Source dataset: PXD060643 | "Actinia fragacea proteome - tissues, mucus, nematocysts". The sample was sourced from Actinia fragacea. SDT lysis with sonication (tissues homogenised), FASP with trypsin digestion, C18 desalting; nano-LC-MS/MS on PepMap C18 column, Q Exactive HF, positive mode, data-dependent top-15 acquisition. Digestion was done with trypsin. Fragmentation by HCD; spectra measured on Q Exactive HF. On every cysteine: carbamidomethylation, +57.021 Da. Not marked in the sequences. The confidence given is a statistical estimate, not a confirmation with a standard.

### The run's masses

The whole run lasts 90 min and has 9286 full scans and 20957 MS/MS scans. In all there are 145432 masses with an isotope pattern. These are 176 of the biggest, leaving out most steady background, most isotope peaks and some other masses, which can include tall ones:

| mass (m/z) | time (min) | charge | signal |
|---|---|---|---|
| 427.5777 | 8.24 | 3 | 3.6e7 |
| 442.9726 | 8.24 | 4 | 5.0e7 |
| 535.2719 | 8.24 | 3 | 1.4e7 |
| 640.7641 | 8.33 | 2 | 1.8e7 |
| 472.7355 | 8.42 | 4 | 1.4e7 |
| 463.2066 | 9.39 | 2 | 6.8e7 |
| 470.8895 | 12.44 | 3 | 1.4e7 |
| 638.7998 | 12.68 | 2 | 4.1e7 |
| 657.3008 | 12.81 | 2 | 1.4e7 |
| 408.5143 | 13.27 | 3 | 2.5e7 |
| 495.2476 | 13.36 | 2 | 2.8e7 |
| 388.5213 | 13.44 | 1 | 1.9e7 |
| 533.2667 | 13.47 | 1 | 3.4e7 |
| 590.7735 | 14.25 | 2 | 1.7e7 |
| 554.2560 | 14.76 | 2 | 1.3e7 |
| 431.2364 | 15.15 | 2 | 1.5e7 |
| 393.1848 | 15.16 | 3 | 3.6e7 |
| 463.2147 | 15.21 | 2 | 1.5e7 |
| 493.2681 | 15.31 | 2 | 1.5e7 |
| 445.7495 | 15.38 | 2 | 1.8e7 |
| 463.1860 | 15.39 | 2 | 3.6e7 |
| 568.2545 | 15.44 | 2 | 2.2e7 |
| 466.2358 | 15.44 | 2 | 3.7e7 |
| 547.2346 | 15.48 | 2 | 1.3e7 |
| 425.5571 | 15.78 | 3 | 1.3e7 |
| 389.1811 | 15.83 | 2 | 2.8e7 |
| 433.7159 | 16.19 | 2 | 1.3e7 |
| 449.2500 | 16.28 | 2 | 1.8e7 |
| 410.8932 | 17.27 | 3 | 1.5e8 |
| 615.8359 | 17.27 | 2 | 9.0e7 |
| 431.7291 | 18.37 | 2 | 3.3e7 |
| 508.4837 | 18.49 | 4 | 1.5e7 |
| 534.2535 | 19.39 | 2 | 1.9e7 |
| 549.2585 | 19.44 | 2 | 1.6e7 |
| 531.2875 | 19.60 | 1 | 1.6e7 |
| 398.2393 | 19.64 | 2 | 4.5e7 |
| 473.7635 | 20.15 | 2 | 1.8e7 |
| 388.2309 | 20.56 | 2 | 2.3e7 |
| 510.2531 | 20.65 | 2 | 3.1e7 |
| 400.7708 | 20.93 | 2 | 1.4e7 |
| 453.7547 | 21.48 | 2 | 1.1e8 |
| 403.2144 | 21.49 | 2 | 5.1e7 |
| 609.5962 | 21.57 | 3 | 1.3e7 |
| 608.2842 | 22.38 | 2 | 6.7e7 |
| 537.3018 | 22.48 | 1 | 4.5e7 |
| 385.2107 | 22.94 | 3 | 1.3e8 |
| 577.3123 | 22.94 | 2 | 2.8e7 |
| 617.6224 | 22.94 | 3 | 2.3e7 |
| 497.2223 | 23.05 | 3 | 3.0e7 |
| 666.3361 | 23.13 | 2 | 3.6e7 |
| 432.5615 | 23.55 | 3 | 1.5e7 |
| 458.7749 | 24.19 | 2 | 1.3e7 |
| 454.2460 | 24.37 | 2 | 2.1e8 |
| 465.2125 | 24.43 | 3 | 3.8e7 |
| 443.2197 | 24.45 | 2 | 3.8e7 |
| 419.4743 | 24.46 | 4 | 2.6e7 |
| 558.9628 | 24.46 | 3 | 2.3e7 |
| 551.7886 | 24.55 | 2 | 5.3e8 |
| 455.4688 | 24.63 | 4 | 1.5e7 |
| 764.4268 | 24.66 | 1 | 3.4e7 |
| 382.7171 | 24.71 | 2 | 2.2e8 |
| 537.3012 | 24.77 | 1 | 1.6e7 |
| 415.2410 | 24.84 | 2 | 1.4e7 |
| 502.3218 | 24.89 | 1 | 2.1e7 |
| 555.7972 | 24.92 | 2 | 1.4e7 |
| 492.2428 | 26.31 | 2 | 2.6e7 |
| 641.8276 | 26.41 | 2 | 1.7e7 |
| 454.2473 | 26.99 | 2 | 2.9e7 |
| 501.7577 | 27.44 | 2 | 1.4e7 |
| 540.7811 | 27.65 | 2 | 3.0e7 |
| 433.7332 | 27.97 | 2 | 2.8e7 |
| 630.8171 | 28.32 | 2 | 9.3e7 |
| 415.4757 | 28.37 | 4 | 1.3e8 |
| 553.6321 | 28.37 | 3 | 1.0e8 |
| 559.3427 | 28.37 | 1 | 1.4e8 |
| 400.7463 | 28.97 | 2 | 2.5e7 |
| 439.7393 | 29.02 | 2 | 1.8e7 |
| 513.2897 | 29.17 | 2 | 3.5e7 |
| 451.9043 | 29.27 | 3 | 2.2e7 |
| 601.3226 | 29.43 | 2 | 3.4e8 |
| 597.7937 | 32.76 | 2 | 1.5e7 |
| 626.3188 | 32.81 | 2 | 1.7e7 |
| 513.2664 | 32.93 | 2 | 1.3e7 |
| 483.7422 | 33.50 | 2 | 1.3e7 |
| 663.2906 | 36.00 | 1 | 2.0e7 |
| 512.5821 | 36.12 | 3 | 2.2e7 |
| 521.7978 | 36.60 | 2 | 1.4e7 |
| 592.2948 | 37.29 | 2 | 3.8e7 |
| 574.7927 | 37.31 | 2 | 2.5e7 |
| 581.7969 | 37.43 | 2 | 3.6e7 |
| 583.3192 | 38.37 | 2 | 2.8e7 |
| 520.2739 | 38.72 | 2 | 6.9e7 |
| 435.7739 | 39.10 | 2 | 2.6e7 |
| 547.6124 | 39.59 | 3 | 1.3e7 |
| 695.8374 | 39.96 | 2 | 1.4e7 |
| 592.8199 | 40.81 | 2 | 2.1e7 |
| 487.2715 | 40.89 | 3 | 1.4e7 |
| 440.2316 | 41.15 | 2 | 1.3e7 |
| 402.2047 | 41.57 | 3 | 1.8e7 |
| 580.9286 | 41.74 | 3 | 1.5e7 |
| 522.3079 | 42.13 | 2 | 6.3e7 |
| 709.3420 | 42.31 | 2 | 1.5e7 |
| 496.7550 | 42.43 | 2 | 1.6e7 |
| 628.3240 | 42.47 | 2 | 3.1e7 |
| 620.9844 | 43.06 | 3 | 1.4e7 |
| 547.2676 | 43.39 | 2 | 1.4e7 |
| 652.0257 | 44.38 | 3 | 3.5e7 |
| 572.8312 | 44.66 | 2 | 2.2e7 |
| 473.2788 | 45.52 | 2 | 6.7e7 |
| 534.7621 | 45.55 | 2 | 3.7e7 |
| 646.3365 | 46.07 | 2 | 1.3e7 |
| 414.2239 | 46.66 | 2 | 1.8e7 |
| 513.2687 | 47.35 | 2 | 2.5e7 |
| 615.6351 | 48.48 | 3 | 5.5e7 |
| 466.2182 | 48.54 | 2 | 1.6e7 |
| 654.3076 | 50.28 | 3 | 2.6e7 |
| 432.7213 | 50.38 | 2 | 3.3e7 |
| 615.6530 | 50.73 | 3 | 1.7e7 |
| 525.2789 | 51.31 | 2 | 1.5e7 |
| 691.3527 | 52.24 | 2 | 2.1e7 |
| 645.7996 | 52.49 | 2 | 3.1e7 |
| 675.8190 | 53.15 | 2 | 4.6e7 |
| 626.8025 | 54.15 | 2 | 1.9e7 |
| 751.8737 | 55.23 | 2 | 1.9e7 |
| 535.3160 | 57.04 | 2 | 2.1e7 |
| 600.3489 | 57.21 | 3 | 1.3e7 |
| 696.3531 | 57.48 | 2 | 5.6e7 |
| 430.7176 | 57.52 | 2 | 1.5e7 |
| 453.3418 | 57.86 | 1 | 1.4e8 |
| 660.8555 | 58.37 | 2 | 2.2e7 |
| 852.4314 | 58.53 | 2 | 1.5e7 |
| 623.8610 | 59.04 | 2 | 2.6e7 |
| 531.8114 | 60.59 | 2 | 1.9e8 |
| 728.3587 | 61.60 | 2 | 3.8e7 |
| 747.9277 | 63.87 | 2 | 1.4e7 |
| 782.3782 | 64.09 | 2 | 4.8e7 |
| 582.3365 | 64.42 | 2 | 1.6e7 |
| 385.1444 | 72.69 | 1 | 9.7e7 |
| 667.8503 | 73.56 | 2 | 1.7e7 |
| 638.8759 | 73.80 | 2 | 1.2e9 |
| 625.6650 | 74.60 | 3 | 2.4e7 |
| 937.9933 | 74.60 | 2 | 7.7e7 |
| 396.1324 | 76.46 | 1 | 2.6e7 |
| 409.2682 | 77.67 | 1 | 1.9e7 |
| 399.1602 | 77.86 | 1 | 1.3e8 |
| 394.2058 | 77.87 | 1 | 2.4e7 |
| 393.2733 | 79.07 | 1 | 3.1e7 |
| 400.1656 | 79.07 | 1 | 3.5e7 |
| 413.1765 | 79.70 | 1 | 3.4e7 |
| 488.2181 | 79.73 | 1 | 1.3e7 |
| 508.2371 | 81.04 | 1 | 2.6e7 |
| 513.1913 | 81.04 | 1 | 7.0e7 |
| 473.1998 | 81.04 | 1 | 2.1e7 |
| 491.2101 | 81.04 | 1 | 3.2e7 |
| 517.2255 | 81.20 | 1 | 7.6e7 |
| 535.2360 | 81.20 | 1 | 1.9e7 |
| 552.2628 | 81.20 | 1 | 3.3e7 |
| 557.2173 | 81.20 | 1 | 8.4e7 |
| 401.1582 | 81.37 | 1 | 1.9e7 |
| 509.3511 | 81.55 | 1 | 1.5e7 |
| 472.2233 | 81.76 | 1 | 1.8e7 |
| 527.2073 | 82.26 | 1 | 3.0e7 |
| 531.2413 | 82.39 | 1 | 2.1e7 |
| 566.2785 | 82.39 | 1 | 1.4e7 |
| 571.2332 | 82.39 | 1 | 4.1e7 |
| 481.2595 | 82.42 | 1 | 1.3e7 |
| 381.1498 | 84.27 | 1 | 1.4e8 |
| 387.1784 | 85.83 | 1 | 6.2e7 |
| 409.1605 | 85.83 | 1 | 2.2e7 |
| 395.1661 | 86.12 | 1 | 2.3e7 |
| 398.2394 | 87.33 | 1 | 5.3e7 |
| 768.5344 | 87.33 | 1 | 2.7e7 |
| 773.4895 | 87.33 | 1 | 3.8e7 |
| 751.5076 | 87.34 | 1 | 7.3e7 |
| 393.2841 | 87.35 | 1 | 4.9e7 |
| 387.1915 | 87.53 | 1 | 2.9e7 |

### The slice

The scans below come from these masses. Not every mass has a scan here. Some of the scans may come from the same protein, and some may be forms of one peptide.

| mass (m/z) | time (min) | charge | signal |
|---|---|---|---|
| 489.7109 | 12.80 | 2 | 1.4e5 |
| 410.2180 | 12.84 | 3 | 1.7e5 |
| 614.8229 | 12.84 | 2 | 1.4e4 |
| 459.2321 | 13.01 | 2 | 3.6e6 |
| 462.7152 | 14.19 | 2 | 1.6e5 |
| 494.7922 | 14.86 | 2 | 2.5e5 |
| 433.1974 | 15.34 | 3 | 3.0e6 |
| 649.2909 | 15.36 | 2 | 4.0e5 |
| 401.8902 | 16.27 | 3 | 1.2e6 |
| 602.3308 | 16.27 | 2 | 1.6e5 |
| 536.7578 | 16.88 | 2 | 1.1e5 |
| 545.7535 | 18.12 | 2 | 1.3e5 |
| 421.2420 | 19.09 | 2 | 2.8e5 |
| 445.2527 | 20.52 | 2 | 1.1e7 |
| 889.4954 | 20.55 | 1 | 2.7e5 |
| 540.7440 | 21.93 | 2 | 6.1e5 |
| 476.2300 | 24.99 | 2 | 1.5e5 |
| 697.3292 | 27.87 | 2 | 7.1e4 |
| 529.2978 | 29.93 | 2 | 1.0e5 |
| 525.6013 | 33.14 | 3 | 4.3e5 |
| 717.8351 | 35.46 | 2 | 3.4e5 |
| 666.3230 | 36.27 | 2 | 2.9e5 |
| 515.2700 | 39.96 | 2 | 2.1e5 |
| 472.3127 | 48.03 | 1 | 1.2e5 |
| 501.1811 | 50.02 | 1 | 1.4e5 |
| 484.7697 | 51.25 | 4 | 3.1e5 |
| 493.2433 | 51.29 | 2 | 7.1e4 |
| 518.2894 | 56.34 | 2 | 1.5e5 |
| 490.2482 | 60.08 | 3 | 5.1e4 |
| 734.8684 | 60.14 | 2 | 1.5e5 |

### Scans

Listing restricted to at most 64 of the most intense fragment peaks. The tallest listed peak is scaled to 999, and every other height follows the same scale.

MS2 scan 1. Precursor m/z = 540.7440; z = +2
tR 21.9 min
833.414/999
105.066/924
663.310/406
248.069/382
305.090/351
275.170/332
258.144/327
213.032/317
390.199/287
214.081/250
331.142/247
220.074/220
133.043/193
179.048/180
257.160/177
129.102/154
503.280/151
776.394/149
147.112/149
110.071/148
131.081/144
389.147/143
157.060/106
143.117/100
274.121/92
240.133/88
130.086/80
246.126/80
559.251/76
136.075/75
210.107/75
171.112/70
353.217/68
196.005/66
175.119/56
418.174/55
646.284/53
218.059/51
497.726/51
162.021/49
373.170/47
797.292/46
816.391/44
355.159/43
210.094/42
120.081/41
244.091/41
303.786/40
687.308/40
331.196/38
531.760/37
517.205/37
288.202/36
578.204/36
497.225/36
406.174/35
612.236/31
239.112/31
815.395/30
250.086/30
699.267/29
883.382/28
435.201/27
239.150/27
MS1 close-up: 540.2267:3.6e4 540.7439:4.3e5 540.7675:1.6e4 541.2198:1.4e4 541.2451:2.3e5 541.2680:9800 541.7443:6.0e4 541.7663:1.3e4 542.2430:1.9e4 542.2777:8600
Assigned peaks:
147.112	y1
275.170	y2
435.201	y3
663.310	y5
258.144	b2
418.174	b3
646.284	b5
129.102	y1-H2O
130.086	y1-NH3
257.160	y2-H2O
240.133	b2-H2O
133.043	imm(C(cam))
First choice: EKCEVCQK, 98%
Protein: Caldesmon-like isoform X1 (LOC116296751, A0A6P8I7L5, Actinia tenebrosa)

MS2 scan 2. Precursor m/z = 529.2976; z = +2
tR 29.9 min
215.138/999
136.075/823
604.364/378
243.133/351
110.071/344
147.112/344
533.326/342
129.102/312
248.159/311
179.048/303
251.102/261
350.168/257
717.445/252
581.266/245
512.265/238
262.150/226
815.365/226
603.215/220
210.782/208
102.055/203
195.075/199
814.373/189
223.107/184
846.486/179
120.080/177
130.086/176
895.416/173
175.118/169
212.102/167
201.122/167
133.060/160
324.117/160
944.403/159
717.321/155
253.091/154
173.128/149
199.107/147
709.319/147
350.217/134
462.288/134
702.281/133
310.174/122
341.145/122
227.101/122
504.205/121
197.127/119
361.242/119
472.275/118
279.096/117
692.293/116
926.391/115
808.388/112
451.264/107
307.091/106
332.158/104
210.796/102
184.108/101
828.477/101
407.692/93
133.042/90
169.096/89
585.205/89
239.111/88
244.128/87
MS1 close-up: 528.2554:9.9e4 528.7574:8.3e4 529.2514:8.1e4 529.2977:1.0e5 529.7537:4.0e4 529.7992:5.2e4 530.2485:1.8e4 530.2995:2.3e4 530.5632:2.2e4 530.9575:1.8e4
Assigned peaks:
147.112	y1
248.159	y2
361.242	y3
462.288	y4
533.326	y5
604.364	y6
717.445	y7
846.486	y8
472.275	y9++
212.102	b2
341.145	b3
129.102	y1-H2O
130.086	y1-NH3
350.217	y7-H2O++
828.477	y8-H2O
195.075	b2-NH3
324.117	b3-NH3
184.108	a2
244.128	internal-AAT
102.055	imm(E)
First choice: NPELAATLTK, 99%
Protein: Glutathione hydrolase 1 proenzyme-like (LOC116304789, A0A6P8ITA0, Actinia tenebrosa)

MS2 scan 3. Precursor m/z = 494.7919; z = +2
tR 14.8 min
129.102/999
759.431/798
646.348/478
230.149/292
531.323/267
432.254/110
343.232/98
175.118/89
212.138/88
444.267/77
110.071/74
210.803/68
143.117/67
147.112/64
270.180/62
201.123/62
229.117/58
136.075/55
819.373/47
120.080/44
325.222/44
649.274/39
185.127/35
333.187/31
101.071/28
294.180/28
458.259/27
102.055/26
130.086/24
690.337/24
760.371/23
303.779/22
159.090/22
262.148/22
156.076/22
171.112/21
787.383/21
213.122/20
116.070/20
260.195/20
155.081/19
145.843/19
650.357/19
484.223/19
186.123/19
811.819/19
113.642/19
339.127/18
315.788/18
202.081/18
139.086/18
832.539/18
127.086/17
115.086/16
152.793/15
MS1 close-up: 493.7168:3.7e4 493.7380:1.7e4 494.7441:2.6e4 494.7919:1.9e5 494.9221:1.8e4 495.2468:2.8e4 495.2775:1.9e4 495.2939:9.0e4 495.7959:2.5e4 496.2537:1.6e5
Assigned peaks:
175.118	y1
262.148	y2
333.187	y3
432.254	y4
531.323	y5
646.348	y6
759.431	y7
444.267	y8++
230.149	b2
343.232	b3
458.259	b4
212.138	b2-H2O
213.122	b2-NH3
325.222	b3-H2O
143.117	internal-VA-CO
171.112	internal-VA
201.123	internal-ID-CO
229.117	internal-ID
270.180	internal-VVA
First choice: TKIDVVASR, 99%
Protein: Fasciclin-2-like isoform X1 (LOC116302270, A0A6P8ILU3, Actinia tenebrosa)

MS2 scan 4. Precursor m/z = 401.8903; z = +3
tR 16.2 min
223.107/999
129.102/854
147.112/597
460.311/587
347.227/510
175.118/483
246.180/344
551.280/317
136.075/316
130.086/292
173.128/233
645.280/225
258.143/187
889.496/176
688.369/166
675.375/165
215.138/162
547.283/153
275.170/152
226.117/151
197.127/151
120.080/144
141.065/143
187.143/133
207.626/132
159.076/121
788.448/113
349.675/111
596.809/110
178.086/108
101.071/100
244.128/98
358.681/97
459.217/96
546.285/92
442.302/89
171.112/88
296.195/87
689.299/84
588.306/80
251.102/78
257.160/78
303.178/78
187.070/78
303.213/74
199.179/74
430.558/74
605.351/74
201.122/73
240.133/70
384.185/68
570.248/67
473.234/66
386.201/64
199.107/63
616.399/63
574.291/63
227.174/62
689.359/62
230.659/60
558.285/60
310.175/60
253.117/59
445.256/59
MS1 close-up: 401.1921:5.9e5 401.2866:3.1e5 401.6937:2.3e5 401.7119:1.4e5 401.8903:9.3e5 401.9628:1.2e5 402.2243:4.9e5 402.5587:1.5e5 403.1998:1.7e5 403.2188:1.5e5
Assigned peaks:
147.112	y1
246.180	y2
347.227	y3
460.311	y4
230.659	y4++
616.399	y6
788.448	y8
889.496	y9
445.256	y9++
187.070	b2
473.234	b5
645.280	b7
129.102	y1-H2O
130.086	y1-NH3
442.302	y4-H2O
570.248	b6-H2O
159.076	a2
First choice: ADKTGDGVITVK, 99%
Protein: Calcyphosin-like protein (LOC116299150, A0A6P8ICR7, Actinia tenebrosa)

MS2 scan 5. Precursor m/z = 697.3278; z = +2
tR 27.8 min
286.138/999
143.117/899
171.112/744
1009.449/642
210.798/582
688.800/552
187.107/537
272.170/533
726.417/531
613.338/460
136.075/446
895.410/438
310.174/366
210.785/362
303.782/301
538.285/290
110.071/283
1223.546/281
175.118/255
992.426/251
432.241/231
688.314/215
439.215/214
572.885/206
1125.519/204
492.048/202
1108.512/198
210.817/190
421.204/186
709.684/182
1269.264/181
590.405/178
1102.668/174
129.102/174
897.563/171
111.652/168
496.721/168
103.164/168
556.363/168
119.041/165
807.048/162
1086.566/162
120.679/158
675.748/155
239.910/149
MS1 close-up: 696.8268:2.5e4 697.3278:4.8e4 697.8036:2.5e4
Assigned peaks:
310.174	y2
439.215	y3
538.285	y4
895.410	y8
1009.449	y9
1108.512	y10
1223.546	y11
171.112	b2
286.138	b3
129.102	y1-H2O
421.204	y3-H2O
992.426	y9-NH3
496.721	y9-NH3++
143.117	a2
136.075	imm(Y)
First choice: AVDVNGN(deam)GQVEYK, 80% or AVDVNGNGQ(deam)VEYK, 5% or something unlisted, 15%
The doubt is over which residue is modified.
Protein: Calmodulin-like (LOC116300054, A0A6P8IDX1, Actinia tenebrosa)

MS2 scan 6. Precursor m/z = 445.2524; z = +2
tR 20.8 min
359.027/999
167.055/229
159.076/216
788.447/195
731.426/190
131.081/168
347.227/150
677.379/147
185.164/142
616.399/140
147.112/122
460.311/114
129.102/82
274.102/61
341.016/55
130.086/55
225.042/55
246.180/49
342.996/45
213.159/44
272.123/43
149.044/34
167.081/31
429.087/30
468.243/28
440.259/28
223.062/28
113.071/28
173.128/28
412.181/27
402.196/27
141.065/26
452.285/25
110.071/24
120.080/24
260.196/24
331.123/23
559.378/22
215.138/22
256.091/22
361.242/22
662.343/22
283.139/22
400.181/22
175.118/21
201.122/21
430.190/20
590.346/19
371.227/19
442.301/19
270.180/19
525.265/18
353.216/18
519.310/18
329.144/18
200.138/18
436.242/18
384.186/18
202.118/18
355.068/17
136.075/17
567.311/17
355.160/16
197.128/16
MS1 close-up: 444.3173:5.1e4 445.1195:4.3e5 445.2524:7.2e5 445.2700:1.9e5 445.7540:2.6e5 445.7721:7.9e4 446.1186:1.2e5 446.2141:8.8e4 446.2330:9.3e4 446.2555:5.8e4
Compared with scan 4, the neutral mass is about 314.16 Da lighter. The peaks in common include scan 4's y1, y2, y3, y4, y6 and y8. Shifted by that mass: scan 4's b5 to 159.076 (b2 here), b7 to 331.123 (b4 here).
Assigned peaks:
147.112	y1
246.180	y2
347.227	y3
460.311	y4
559.378	y5
616.399	y6
731.426	y7
788.447	y8
159.076	b2
274.102	b3
331.123	b4
430.190	b5
129.102	y1-H2O
130.086	y1-NH3
442.301	y4-H2O
141.065	b2-H2O
256.091	b3-H2O
412.181	b5-H2O
525.265	b6-H2O
131.081	a2
402.196	a5
436.242	precursor-H2O++
270.180	internal-GVI
272.123	internal-DGV
329.144	internal-GDGV
371.227	internal-GVIT
First choice: TGDGVITVK, 99%
Protein: Calcyphosin-like protein (LOC116299150, A0A6P8ICR7, Actinia tenebrosa)

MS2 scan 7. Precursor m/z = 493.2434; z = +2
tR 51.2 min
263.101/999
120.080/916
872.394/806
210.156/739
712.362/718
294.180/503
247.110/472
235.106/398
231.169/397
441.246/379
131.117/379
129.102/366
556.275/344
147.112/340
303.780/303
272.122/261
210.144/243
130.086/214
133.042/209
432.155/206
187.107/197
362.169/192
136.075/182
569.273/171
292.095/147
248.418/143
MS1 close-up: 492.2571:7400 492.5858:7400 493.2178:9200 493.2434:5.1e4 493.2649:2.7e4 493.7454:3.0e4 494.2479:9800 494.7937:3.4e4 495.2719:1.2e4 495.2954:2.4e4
Assigned peaks:
147.112	y1
294.180	y2
441.246	y3
556.275	y4
712.362	y6
872.394	y7
129.102	y1-H2O
130.086	y1-NH3
235.106	internal-DF-CO
263.101	internal-DF
272.122	internal-GVD
362.169	internal-VDF
432.155	internal-CGVD
120.080	imm(F)
133.042	imm(C(cam))
First choice: ICGVDFFK, 99%
Protein: Calbindin-32-like (LOC116306419, A0A6P8J2N5, Actinia tenebrosa)

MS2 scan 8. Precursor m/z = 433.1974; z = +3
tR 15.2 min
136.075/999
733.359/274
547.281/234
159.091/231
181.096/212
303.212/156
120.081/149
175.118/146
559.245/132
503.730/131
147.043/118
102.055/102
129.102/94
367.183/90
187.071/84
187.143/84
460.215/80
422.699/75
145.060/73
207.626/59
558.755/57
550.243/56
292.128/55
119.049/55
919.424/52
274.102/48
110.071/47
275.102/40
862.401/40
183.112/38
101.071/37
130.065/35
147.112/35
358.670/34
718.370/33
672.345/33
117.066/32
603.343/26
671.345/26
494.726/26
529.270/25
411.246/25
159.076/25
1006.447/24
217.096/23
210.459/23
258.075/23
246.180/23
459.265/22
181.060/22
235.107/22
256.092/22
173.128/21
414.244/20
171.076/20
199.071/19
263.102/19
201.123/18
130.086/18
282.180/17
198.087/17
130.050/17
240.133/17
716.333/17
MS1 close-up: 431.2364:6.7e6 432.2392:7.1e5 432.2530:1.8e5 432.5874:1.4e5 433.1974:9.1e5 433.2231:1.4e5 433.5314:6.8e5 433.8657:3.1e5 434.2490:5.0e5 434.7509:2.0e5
Assigned peaks:
175.118	y1
303.212	y2
547.281	y4
733.359	y5
367.183	y5++
862.401	y6
919.424	y7
460.215	y7++
1006.447	y8
503.730	y8++
292.128	b2
414.244	y3-H2O
207.626	y3-H2O++
529.270	y4-H2O
716.333	y5-NH3
358.670	y5-NH3++
422.699	y6-H2O++
494.726	y8-H2O++
558.755	y9-H2O++
559.245	y9-NH3++
275.102	b2-NH3
117.066	internal-SG-CO
145.060	internal-SG
159.076	internal-GE-CO
187.071	internal-GE
256.092	internal-SGE-H2O
274.102	internal-SGE
101.071	imm(Q)
102.055	imm(E)
136.075	imm(Y)
159.091	imm(W)
First choice: YQSGEWDEKR, 99%
Protein: Calcyphosin-like protein (LOC116299150, A0A6P8ICR7, Actinia tenebrosa)

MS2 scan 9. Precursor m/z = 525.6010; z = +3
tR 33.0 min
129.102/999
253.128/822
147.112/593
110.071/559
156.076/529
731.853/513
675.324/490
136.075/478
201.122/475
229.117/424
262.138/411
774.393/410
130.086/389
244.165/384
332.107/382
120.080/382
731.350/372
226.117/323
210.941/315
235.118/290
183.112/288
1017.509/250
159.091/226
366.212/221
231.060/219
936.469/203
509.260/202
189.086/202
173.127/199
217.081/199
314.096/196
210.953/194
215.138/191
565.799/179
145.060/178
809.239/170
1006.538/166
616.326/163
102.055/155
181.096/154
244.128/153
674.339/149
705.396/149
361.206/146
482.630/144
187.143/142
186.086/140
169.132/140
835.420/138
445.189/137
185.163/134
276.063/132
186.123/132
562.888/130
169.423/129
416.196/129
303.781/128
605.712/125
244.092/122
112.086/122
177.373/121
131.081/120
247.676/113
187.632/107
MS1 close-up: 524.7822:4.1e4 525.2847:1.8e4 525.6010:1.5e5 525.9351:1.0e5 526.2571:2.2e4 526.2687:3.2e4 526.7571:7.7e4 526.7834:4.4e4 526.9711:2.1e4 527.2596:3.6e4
Assigned peaks: none made
First choice: not identified

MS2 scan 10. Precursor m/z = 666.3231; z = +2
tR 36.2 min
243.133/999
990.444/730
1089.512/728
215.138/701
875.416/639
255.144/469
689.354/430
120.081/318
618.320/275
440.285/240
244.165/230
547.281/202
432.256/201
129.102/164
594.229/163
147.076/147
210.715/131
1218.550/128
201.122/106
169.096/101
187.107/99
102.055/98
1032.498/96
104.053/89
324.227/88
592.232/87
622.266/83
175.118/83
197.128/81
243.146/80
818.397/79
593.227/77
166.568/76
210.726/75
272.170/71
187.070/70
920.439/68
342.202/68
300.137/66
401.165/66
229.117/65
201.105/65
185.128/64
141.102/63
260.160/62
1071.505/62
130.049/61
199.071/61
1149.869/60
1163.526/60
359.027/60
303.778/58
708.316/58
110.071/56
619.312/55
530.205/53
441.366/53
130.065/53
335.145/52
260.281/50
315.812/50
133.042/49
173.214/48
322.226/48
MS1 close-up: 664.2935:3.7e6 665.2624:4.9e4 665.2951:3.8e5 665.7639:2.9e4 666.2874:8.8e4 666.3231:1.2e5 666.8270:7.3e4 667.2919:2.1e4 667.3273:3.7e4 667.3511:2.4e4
Assigned peaks:
175.118	y1
432.256	y4
547.281	y5
618.320	y6
689.354	y7
818.397	y8
875.416	y9
990.444	y10
1089.512	y11
1218.550	y12
243.133	b2
342.202	b3
1071.505	y11-H2O
215.138	a2
187.070	internal-GE
201.122	internal-LS
229.117	internal-EV
401.165	internal-EVDG
102.055	imm(E)
First choice: IEVDGEAADLSGR, 99%
Protein: Caldesmon-like isoform X1 (LOC116296751, A0A6P8I7L5, Actinia tenebrosa)

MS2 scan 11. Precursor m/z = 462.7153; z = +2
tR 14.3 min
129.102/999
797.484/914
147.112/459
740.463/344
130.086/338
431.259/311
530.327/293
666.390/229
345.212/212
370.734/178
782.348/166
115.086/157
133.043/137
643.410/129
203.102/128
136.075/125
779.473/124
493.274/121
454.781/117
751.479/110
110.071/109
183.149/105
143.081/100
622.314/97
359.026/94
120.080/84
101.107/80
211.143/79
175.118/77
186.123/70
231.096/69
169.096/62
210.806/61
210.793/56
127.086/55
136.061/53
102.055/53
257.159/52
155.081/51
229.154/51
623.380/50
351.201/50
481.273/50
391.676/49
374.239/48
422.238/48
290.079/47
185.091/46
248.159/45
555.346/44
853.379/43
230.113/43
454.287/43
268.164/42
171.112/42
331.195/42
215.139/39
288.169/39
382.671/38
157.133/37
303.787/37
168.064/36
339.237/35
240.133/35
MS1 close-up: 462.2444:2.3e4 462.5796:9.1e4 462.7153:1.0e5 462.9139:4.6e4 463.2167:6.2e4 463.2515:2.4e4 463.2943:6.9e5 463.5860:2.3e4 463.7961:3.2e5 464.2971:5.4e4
Assigned peaks:
147.112	y1
351.201	y3
422.238	y4
493.274	y5
622.314	y6
782.348	y7
391.676	y7++
853.379	y8
143.081	b2
129.102	y1-H2O
130.086	y1-NH3
382.671	y7-H2O++
115.086	a2
101.107	imm(K)
102.055	imm(E)
120.080	imm(F)
133.043	imm(C(cam))
First choice: AACEAAGFK, 99%
Protein: Angiotensin-converting enzyme (LOC116302489, A0A6P8IMP8, Actinia tenebrosa)

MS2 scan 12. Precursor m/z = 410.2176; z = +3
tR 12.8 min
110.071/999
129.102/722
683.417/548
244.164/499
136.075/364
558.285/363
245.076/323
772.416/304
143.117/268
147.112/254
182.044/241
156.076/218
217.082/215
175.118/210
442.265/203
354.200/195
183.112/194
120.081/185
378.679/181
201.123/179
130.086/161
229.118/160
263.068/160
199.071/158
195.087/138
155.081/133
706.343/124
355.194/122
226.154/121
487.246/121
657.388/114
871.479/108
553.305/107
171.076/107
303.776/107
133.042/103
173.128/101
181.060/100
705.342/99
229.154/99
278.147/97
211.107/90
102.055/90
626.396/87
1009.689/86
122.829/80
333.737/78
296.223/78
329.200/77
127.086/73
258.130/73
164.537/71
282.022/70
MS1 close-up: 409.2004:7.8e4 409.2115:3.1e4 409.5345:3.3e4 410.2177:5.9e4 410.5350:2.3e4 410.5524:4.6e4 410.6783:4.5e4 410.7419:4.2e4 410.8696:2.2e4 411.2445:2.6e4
Assigned peaks:
147.112	y1
244.164	y2
442.265	y4
657.388	y6
329.200	y6++
772.416	y7
871.479	y8
558.285	y10++
229.118	b2
129.102	y1-H2O
130.086	y1-NH3
226.154	y2-H2O
211.107	b2-H2O
201.123	a2
102.055	imm(E)
First choice: LDEVDSKPTPK, 99%
Protein: Supervillin-like isoform X1 (LOC116289420, A0A6P8H731, Actinia tenebrosa)

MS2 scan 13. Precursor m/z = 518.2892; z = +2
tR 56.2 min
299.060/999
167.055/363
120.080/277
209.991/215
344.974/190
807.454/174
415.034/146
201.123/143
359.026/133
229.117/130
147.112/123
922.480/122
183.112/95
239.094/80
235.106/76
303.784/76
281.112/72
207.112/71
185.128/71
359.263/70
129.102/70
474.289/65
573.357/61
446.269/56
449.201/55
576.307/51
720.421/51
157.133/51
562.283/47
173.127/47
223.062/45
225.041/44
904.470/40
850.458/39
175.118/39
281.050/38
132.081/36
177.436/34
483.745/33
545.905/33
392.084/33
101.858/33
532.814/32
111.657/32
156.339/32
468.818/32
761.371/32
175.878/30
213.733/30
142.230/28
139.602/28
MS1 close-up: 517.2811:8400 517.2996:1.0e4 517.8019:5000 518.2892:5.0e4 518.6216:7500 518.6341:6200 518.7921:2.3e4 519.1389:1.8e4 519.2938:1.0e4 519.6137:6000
Assigned peaks:
147.112	y1
359.263	y3
474.289	y4
573.357	y5
720.421	y6
807.454	y7
922.480	y8
229.117	b2
562.283	b5
129.102	y1-H2O
904.470	y8-H2O
201.123	a2
449.201	internal-DSFV
120.080	imm(F)
First choice: LDSFVDLVK, 99%
Protein: Coadhesin-like (LOC116295811, A0A6P8I3W4, Actinia tenebrosa)

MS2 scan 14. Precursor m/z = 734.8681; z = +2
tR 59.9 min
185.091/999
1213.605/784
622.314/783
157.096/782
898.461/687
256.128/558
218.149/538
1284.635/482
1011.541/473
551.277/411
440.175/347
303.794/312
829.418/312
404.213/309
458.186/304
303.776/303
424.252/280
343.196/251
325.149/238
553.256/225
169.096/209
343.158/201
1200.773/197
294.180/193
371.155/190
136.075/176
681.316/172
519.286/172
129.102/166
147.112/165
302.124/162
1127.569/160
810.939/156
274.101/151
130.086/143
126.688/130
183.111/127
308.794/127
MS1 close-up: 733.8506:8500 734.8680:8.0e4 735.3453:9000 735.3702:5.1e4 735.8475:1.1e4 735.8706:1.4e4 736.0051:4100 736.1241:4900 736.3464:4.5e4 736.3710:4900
Assigned peaks:
147.112	y1
218.149	y2
404.213	y4
551.277	y5
622.314	y6
898.461	y8
1011.541	y9
1213.605	y11
1284.635	y12
185.091	b2
256.128	b3
343.158	b4
458.186	b5
129.102	y1-H2O
130.086	y1-NH3
325.149	b4-H2O
440.175	b5-H2O
553.256	b6-H2O
157.096	a2
169.096	internal-PA
274.101	internal-ASD
371.155	internal-PASD
136.075	imm(Y)
First choice: SPASDLYIAFGEAK, 99%
Protein: Nascent polypeptide-associated complex subunit alpha-like (LOC116299275, A0A6P8ICY4, Actinia tenebrosa)

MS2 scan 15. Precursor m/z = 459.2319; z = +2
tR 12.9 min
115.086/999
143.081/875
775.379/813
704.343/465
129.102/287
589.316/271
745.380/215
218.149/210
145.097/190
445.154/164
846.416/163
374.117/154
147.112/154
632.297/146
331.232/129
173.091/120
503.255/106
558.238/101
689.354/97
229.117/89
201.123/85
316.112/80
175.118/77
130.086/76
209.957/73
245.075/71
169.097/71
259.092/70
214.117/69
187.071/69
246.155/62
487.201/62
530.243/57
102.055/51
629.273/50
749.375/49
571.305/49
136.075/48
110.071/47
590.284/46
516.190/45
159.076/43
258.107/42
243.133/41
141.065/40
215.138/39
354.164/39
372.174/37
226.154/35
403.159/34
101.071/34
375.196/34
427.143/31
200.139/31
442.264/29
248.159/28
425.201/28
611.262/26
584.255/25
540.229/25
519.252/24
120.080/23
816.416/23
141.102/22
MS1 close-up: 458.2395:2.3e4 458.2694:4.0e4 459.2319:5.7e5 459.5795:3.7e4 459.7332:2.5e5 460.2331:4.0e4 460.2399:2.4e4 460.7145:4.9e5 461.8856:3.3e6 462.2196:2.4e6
Assigned peaks:
147.112	y1
218.149	y2
331.232	y3
589.316	y5
704.343	y6
214.117	b2
129.102	y1-H2O
130.086	y1-NH3
200.139	y2-H2O
201.123	y2-NH3
442.264	y4-H2O
571.305	y5-H2O
102.055	imm(E)
First choice: VNDEELAK, 99%
Protein: Glutamine amidotransferase-like class 1 domain-containing protein 1 (LOC116295853, A0A6P8I4F6, Actinia tenebrosa)

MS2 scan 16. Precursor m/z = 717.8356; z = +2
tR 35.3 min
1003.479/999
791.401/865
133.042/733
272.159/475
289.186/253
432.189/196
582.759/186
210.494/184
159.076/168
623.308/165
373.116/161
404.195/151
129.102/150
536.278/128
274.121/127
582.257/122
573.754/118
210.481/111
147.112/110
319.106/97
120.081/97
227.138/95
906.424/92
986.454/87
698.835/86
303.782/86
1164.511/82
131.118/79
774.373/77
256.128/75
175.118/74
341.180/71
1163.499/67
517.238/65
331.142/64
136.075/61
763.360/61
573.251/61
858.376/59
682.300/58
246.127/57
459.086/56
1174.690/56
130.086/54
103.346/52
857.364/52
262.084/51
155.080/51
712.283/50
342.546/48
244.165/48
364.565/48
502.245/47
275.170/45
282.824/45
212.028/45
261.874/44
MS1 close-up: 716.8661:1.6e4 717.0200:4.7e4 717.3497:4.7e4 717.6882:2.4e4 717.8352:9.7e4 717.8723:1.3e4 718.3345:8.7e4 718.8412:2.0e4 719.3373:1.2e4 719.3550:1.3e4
Assigned peaks:
147.112	y1
275.170	y2
536.278	y4
623.308	y5
791.401	y7
906.424	y8
1003.479	y9
502.245	y9++
1163.499	y10
582.257	y10++
159.076	b2
272.159	b3
432.189	b4
129.102	y1-H2O
130.086	y1-NH3
774.373	y7-NH3
986.454	y9-NH3
573.251	y10-H2O++
244.165	a3
404.195	a4
246.127	internal-LC-CO
256.128	internal-PAS
274.121	internal-LC
331.142	internal-GLC
373.116	internal-CPD
517.238	internal-PASNF
120.081	imm(F)
133.042	imm(C(cam))
1164.511	y10 M+1
First choice: TGLCPDPASNFQK, 99%
Protein: Uncharacterized protein LOC116304369 (LOC116304369, A0A6P8IUY0, Actinia tenebrosa)

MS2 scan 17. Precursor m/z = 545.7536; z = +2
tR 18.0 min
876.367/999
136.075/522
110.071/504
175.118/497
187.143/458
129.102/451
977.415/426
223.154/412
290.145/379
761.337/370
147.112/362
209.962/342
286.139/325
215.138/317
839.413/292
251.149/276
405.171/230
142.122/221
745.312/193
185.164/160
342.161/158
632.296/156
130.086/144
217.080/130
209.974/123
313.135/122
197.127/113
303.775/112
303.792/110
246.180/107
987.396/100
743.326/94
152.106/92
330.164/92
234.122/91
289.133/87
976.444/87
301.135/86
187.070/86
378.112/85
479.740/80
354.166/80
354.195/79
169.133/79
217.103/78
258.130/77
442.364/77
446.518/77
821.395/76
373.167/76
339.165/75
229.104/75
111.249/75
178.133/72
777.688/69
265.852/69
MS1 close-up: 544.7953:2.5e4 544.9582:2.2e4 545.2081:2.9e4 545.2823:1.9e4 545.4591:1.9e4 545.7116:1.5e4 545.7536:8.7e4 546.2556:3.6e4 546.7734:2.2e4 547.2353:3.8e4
Assigned peaks:
175.118	y1
290.145	y2
405.171	y3
632.296	y5
761.337	y6
876.367	y7
977.415	y8
215.138	b2
330.164	b3
743.326	y6-H2O
197.127	b2-H2O
187.143	a2
First choice: LTDENIDDR, 99%
Protein: Supervillin-like isoform X1 (LOC116289420, A0A6P8H731, Actinia tenebrosa)

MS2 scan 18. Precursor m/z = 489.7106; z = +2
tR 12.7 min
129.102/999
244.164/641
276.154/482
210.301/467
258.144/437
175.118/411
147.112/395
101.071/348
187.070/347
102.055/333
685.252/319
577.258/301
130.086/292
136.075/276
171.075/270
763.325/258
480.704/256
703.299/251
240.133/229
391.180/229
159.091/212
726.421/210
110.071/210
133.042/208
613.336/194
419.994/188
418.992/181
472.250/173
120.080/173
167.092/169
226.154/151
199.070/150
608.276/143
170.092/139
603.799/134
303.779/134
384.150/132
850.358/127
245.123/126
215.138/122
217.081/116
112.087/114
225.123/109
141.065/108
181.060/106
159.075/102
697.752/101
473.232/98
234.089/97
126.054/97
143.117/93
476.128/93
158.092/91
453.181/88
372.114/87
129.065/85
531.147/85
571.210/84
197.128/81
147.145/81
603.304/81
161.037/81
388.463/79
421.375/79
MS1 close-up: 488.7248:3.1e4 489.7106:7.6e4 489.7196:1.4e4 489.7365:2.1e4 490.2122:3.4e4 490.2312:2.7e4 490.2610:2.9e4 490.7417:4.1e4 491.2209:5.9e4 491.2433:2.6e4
Assigned peaks:
147.112	y1
276.154	y2
391.180	y3
577.258	y4
763.325	y6
850.358	y7
129.102	y1-H2O
130.086	y1-NH3
258.144	y2-H2O
199.070	b2-NH3
384.150	b4-H2O
571.210	b5-NH3
685.252	b6-H2O
101.071	a1
245.123	a3
480.704	precursor-H2O++
102.055	imm(E)
159.091	imm(W)
First choice: QSGEWDEK, 99%
Protein: Calcyphosin-like protein (LOC116299150, A0A6P8ICR7, Actinia tenebrosa)

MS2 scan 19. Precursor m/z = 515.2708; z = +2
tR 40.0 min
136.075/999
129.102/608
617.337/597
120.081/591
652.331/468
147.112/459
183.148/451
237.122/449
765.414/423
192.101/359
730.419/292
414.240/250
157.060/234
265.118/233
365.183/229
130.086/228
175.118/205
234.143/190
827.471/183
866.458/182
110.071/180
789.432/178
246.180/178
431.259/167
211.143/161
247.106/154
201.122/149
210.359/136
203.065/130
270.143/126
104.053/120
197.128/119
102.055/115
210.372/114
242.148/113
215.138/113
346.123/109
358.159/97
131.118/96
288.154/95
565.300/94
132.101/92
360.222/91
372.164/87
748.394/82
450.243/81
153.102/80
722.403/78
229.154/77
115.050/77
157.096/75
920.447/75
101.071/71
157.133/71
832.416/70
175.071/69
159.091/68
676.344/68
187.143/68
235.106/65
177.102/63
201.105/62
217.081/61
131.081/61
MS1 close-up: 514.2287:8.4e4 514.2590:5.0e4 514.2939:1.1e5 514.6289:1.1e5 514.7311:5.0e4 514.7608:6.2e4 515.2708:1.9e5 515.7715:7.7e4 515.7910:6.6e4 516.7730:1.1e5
Assigned peaks:
147.112	y1
246.180	y2
360.222	y3
431.259	y4
617.337	y5
730.419	y6
827.471	y7
414.240	y7++
203.065	b2
129.102	y1-H2O
130.086	y1-NH3
229.154	y2-NH3
175.071	a2
372.164	internal-WAN
159.091	imm(W)
First choice: SDPLWANVK, 99%
Protein: Gelsolin-like protein 2 (LOC116299201, A0A6P8I6U1, Actinia tenebrosa)

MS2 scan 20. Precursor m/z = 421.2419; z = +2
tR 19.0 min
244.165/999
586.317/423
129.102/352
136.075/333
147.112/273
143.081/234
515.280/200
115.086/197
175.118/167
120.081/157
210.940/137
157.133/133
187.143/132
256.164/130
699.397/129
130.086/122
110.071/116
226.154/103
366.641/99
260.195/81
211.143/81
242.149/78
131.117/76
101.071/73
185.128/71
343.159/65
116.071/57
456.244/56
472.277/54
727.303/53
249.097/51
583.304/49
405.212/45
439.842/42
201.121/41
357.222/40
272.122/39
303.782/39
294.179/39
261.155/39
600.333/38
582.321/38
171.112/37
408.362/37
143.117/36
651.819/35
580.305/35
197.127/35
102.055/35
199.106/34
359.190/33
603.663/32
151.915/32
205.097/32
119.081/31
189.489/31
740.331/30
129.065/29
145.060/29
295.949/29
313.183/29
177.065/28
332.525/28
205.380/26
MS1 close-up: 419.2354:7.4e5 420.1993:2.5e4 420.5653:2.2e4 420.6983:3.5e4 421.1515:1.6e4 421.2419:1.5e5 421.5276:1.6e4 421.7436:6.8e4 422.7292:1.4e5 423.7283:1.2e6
Assigned peaks:
147.112	y1
244.165	y2
359.190	y3
515.280	y5
586.317	y6
699.397	y7
143.081	b2
256.164	b3
129.102	y1-H2O
130.086	y1-NH3
226.154	y2-H2O
580.305	b7-H2O
115.086	a2
101.071	internal-AG-CO
129.065	internal-AG
157.133	internal-AL-CO
185.128	internal-AL
242.149	internal-LAG
272.122	internal-GVD
313.183	internal-ALAG
343.159	internal-AGVD
First choice: AALAGVDPK, 99%
Protein: Serine/threonine-protein phosphatase (LOC116299393, A0A6P8ID42, Actinia tenebrosa)

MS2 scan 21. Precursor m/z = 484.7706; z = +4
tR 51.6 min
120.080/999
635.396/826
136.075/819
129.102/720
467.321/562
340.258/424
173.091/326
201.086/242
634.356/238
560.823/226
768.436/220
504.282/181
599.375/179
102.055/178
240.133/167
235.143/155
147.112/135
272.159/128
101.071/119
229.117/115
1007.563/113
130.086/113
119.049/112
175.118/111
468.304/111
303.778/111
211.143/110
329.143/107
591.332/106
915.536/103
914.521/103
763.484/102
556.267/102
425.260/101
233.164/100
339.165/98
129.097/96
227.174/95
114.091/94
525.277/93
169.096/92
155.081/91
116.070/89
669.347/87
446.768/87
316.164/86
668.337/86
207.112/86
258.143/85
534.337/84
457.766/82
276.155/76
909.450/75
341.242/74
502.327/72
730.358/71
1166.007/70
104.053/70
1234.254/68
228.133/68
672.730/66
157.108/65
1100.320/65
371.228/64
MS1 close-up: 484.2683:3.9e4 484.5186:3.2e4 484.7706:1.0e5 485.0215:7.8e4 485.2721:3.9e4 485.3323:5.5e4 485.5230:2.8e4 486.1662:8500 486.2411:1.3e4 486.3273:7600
Assigned peaks:
175.118	y1
425.260	y3
635.396	y5
763.484	y6
446.768	y7++
1007.563	y8
504.282	y8++
560.823	y9++
634.356	y10++
201.086	b2
329.143	b3
556.267	b5
669.347	b6
157.108	y1-H2O
173.091	a2
101.071	imm(Q)
102.055	imm(E)
120.080	imm(F)
First choice: AEQLNLFLDEKPILHR, 99%
Protein: Gelsolin-like protein 2 (LOC116299201, A0A6P8I6U1, Actinia tenebrosa)

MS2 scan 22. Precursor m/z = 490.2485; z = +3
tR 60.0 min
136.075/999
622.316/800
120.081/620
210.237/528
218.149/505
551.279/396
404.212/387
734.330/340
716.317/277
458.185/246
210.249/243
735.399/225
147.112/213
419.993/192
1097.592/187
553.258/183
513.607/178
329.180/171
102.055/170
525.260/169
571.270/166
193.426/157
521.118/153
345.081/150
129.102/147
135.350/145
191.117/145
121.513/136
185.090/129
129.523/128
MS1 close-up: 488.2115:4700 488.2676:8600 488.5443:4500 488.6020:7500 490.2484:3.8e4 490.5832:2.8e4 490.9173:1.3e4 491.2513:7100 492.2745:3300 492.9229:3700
Same neutral mass as scan 14, in a different charge state and at about the same time. Recurring here: that scan's b2, b5, y1, y2, y4, y5 and y6.
Assigned peaks:
147.112	y1
218.149	y2
404.212	y4
551.279	y5
622.316	y6
735.399	y7
185.090	b2
458.185	b5
571.270	b6
734.330	b7
129.102	y1-H2O
329.180	y3-H2O
553.258	b6-H2O
716.317	b7-H2O
102.055	imm(E)
120.081	imm(F)
136.075	imm(Y)
First choice: SPASDLYIAFGEAK, 99%
Protein: Nascent polypeptide-associated complex subunit alpha-like (LOC116299275, A0A6P8ICY4, Actinia tenebrosa)

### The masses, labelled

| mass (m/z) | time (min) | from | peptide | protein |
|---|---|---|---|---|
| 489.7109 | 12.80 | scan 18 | QSGEWDEK | Calcyphosin-like protein (A0A6P8ICR7) |
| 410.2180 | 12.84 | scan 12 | LDEVDSKPTPK | Supervillin-like isoform X1 (A0A6P8H731) |
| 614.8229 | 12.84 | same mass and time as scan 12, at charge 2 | LDEVDSKPTPK | Supervillin-like isoform X1 (A0A6P8H731) |
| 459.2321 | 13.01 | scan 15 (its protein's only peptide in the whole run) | VNDEELAK | Glutamine amidotransferase-like class 1 domain-containing protein 1 (A0A6P8I4F6) (rests on one peptide) |
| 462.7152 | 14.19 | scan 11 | AACEAAGFK | Angiotensin-converting enzyme (A0A6P8IMP8) |
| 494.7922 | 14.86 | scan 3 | TKIDVVASR | Fasciclin-2-like isoform X1 (A0A6P8ILU3) |
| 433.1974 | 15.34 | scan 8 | YQSGEWDEKR | Calcyphosin-like protein (A0A6P8ICR7) |
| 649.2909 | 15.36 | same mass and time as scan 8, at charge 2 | YQSGEWDEKR | Calcyphosin-like protein (A0A6P8ICR7) |
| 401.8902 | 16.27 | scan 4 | ADKTGDGVITVK | Calcyphosin-like protein (A0A6P8ICR7) |
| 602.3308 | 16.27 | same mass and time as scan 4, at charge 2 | ADKTGDGVITVK | Calcyphosin-like protein (A0A6P8ICR7) |
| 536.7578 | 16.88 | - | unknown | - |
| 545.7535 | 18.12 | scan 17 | LTDENIDDR | Supervillin-like isoform X1 (A0A6P8H731) |
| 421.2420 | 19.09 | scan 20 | AALAGVDPK | Serine/threonine-protein phosphatase (A0A6P8ID42) |
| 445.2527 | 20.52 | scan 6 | TGDGVITVK | Calcyphosin-like protein (A0A6P8ICR7) |
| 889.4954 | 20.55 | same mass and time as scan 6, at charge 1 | TGDGVITVK | Calcyphosin-like protein (A0A6P8ICR7) |
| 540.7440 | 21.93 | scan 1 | EKCEVCQK | Caldesmon-like isoform X1 (A0A6P8I7L5) |
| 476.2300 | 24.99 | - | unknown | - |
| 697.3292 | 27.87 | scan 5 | AVDVNGN(deam)GQVEYK (site uncertain) | Calmodulin-like (A0A6P8IDX1) |
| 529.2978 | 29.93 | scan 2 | NPELAATLTK | Glutathione hydrolase 1 proenzyme-like (A0A6P8ITA0) |
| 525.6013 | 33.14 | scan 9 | unknown | - |
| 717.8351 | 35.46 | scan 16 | TGLCPDPASNFQK | Uncharacterized protein LOC116304369 (A0A6P8IUY0) |
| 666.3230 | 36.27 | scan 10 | IEVDGEAADLSGR | Caldesmon-like isoform X1 (A0A6P8I7L5) |
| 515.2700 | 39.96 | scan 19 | SDPLWANVK | Gelsolin-like protein 2 (A0A6P8I6U1) |
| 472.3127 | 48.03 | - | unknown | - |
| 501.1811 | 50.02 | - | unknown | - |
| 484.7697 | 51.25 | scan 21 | AEQLNLFLDEKPILHR | Gelsolin-like protein 2 (A0A6P8I6U1) |
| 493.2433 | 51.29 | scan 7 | ICGVDFFK | Calbindin-32-like (A0A6P8J2N5) |
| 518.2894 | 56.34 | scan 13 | LDSFVDLVK | Coadhesin-like (A0A6P8I3W4) |
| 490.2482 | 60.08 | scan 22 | SPASDLYIAFGEAK | Nascent polypeptide-associated complex subunit alpha-like (A0A6P8ICY4) |
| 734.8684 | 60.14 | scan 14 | SPASDLYIAFGEAK | Nascent polypeptide-associated complex subunit alpha-like (A0A6P8ICY4) |

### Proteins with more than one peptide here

- Scans 1 and 10: 2 peptides of Caldesmon-like isoform X1 (LOC116296751, A0A6P8I7L5, Actinia tenebrosa). These scans cover residues 192-204 and 864-871 of its 956 residues.
- Scans 4, 6, 8 and 18: 4 peptides of Calcyphosin-like protein (LOC116299150, A0A6P8ICR7, Actinia tenebrosa). These scans cover residues 121-132 and 146-155 of its 206 residues.
- Scans 12 and 17: 2 peptides of Supervillin-like isoform X1 (LOC116289420, A0A6P8H731, Actinia tenebrosa). These scans cover residues 96-106 and 191-199 of its 1286 residues.
- Scans 19 and 21: 2 peptides of Gelsolin-like protein 2 (LOC116299201, A0A6P8I6U1, Actinia tenebrosa). These scans cover residues 38-46 and 129-144 of its 397 residues.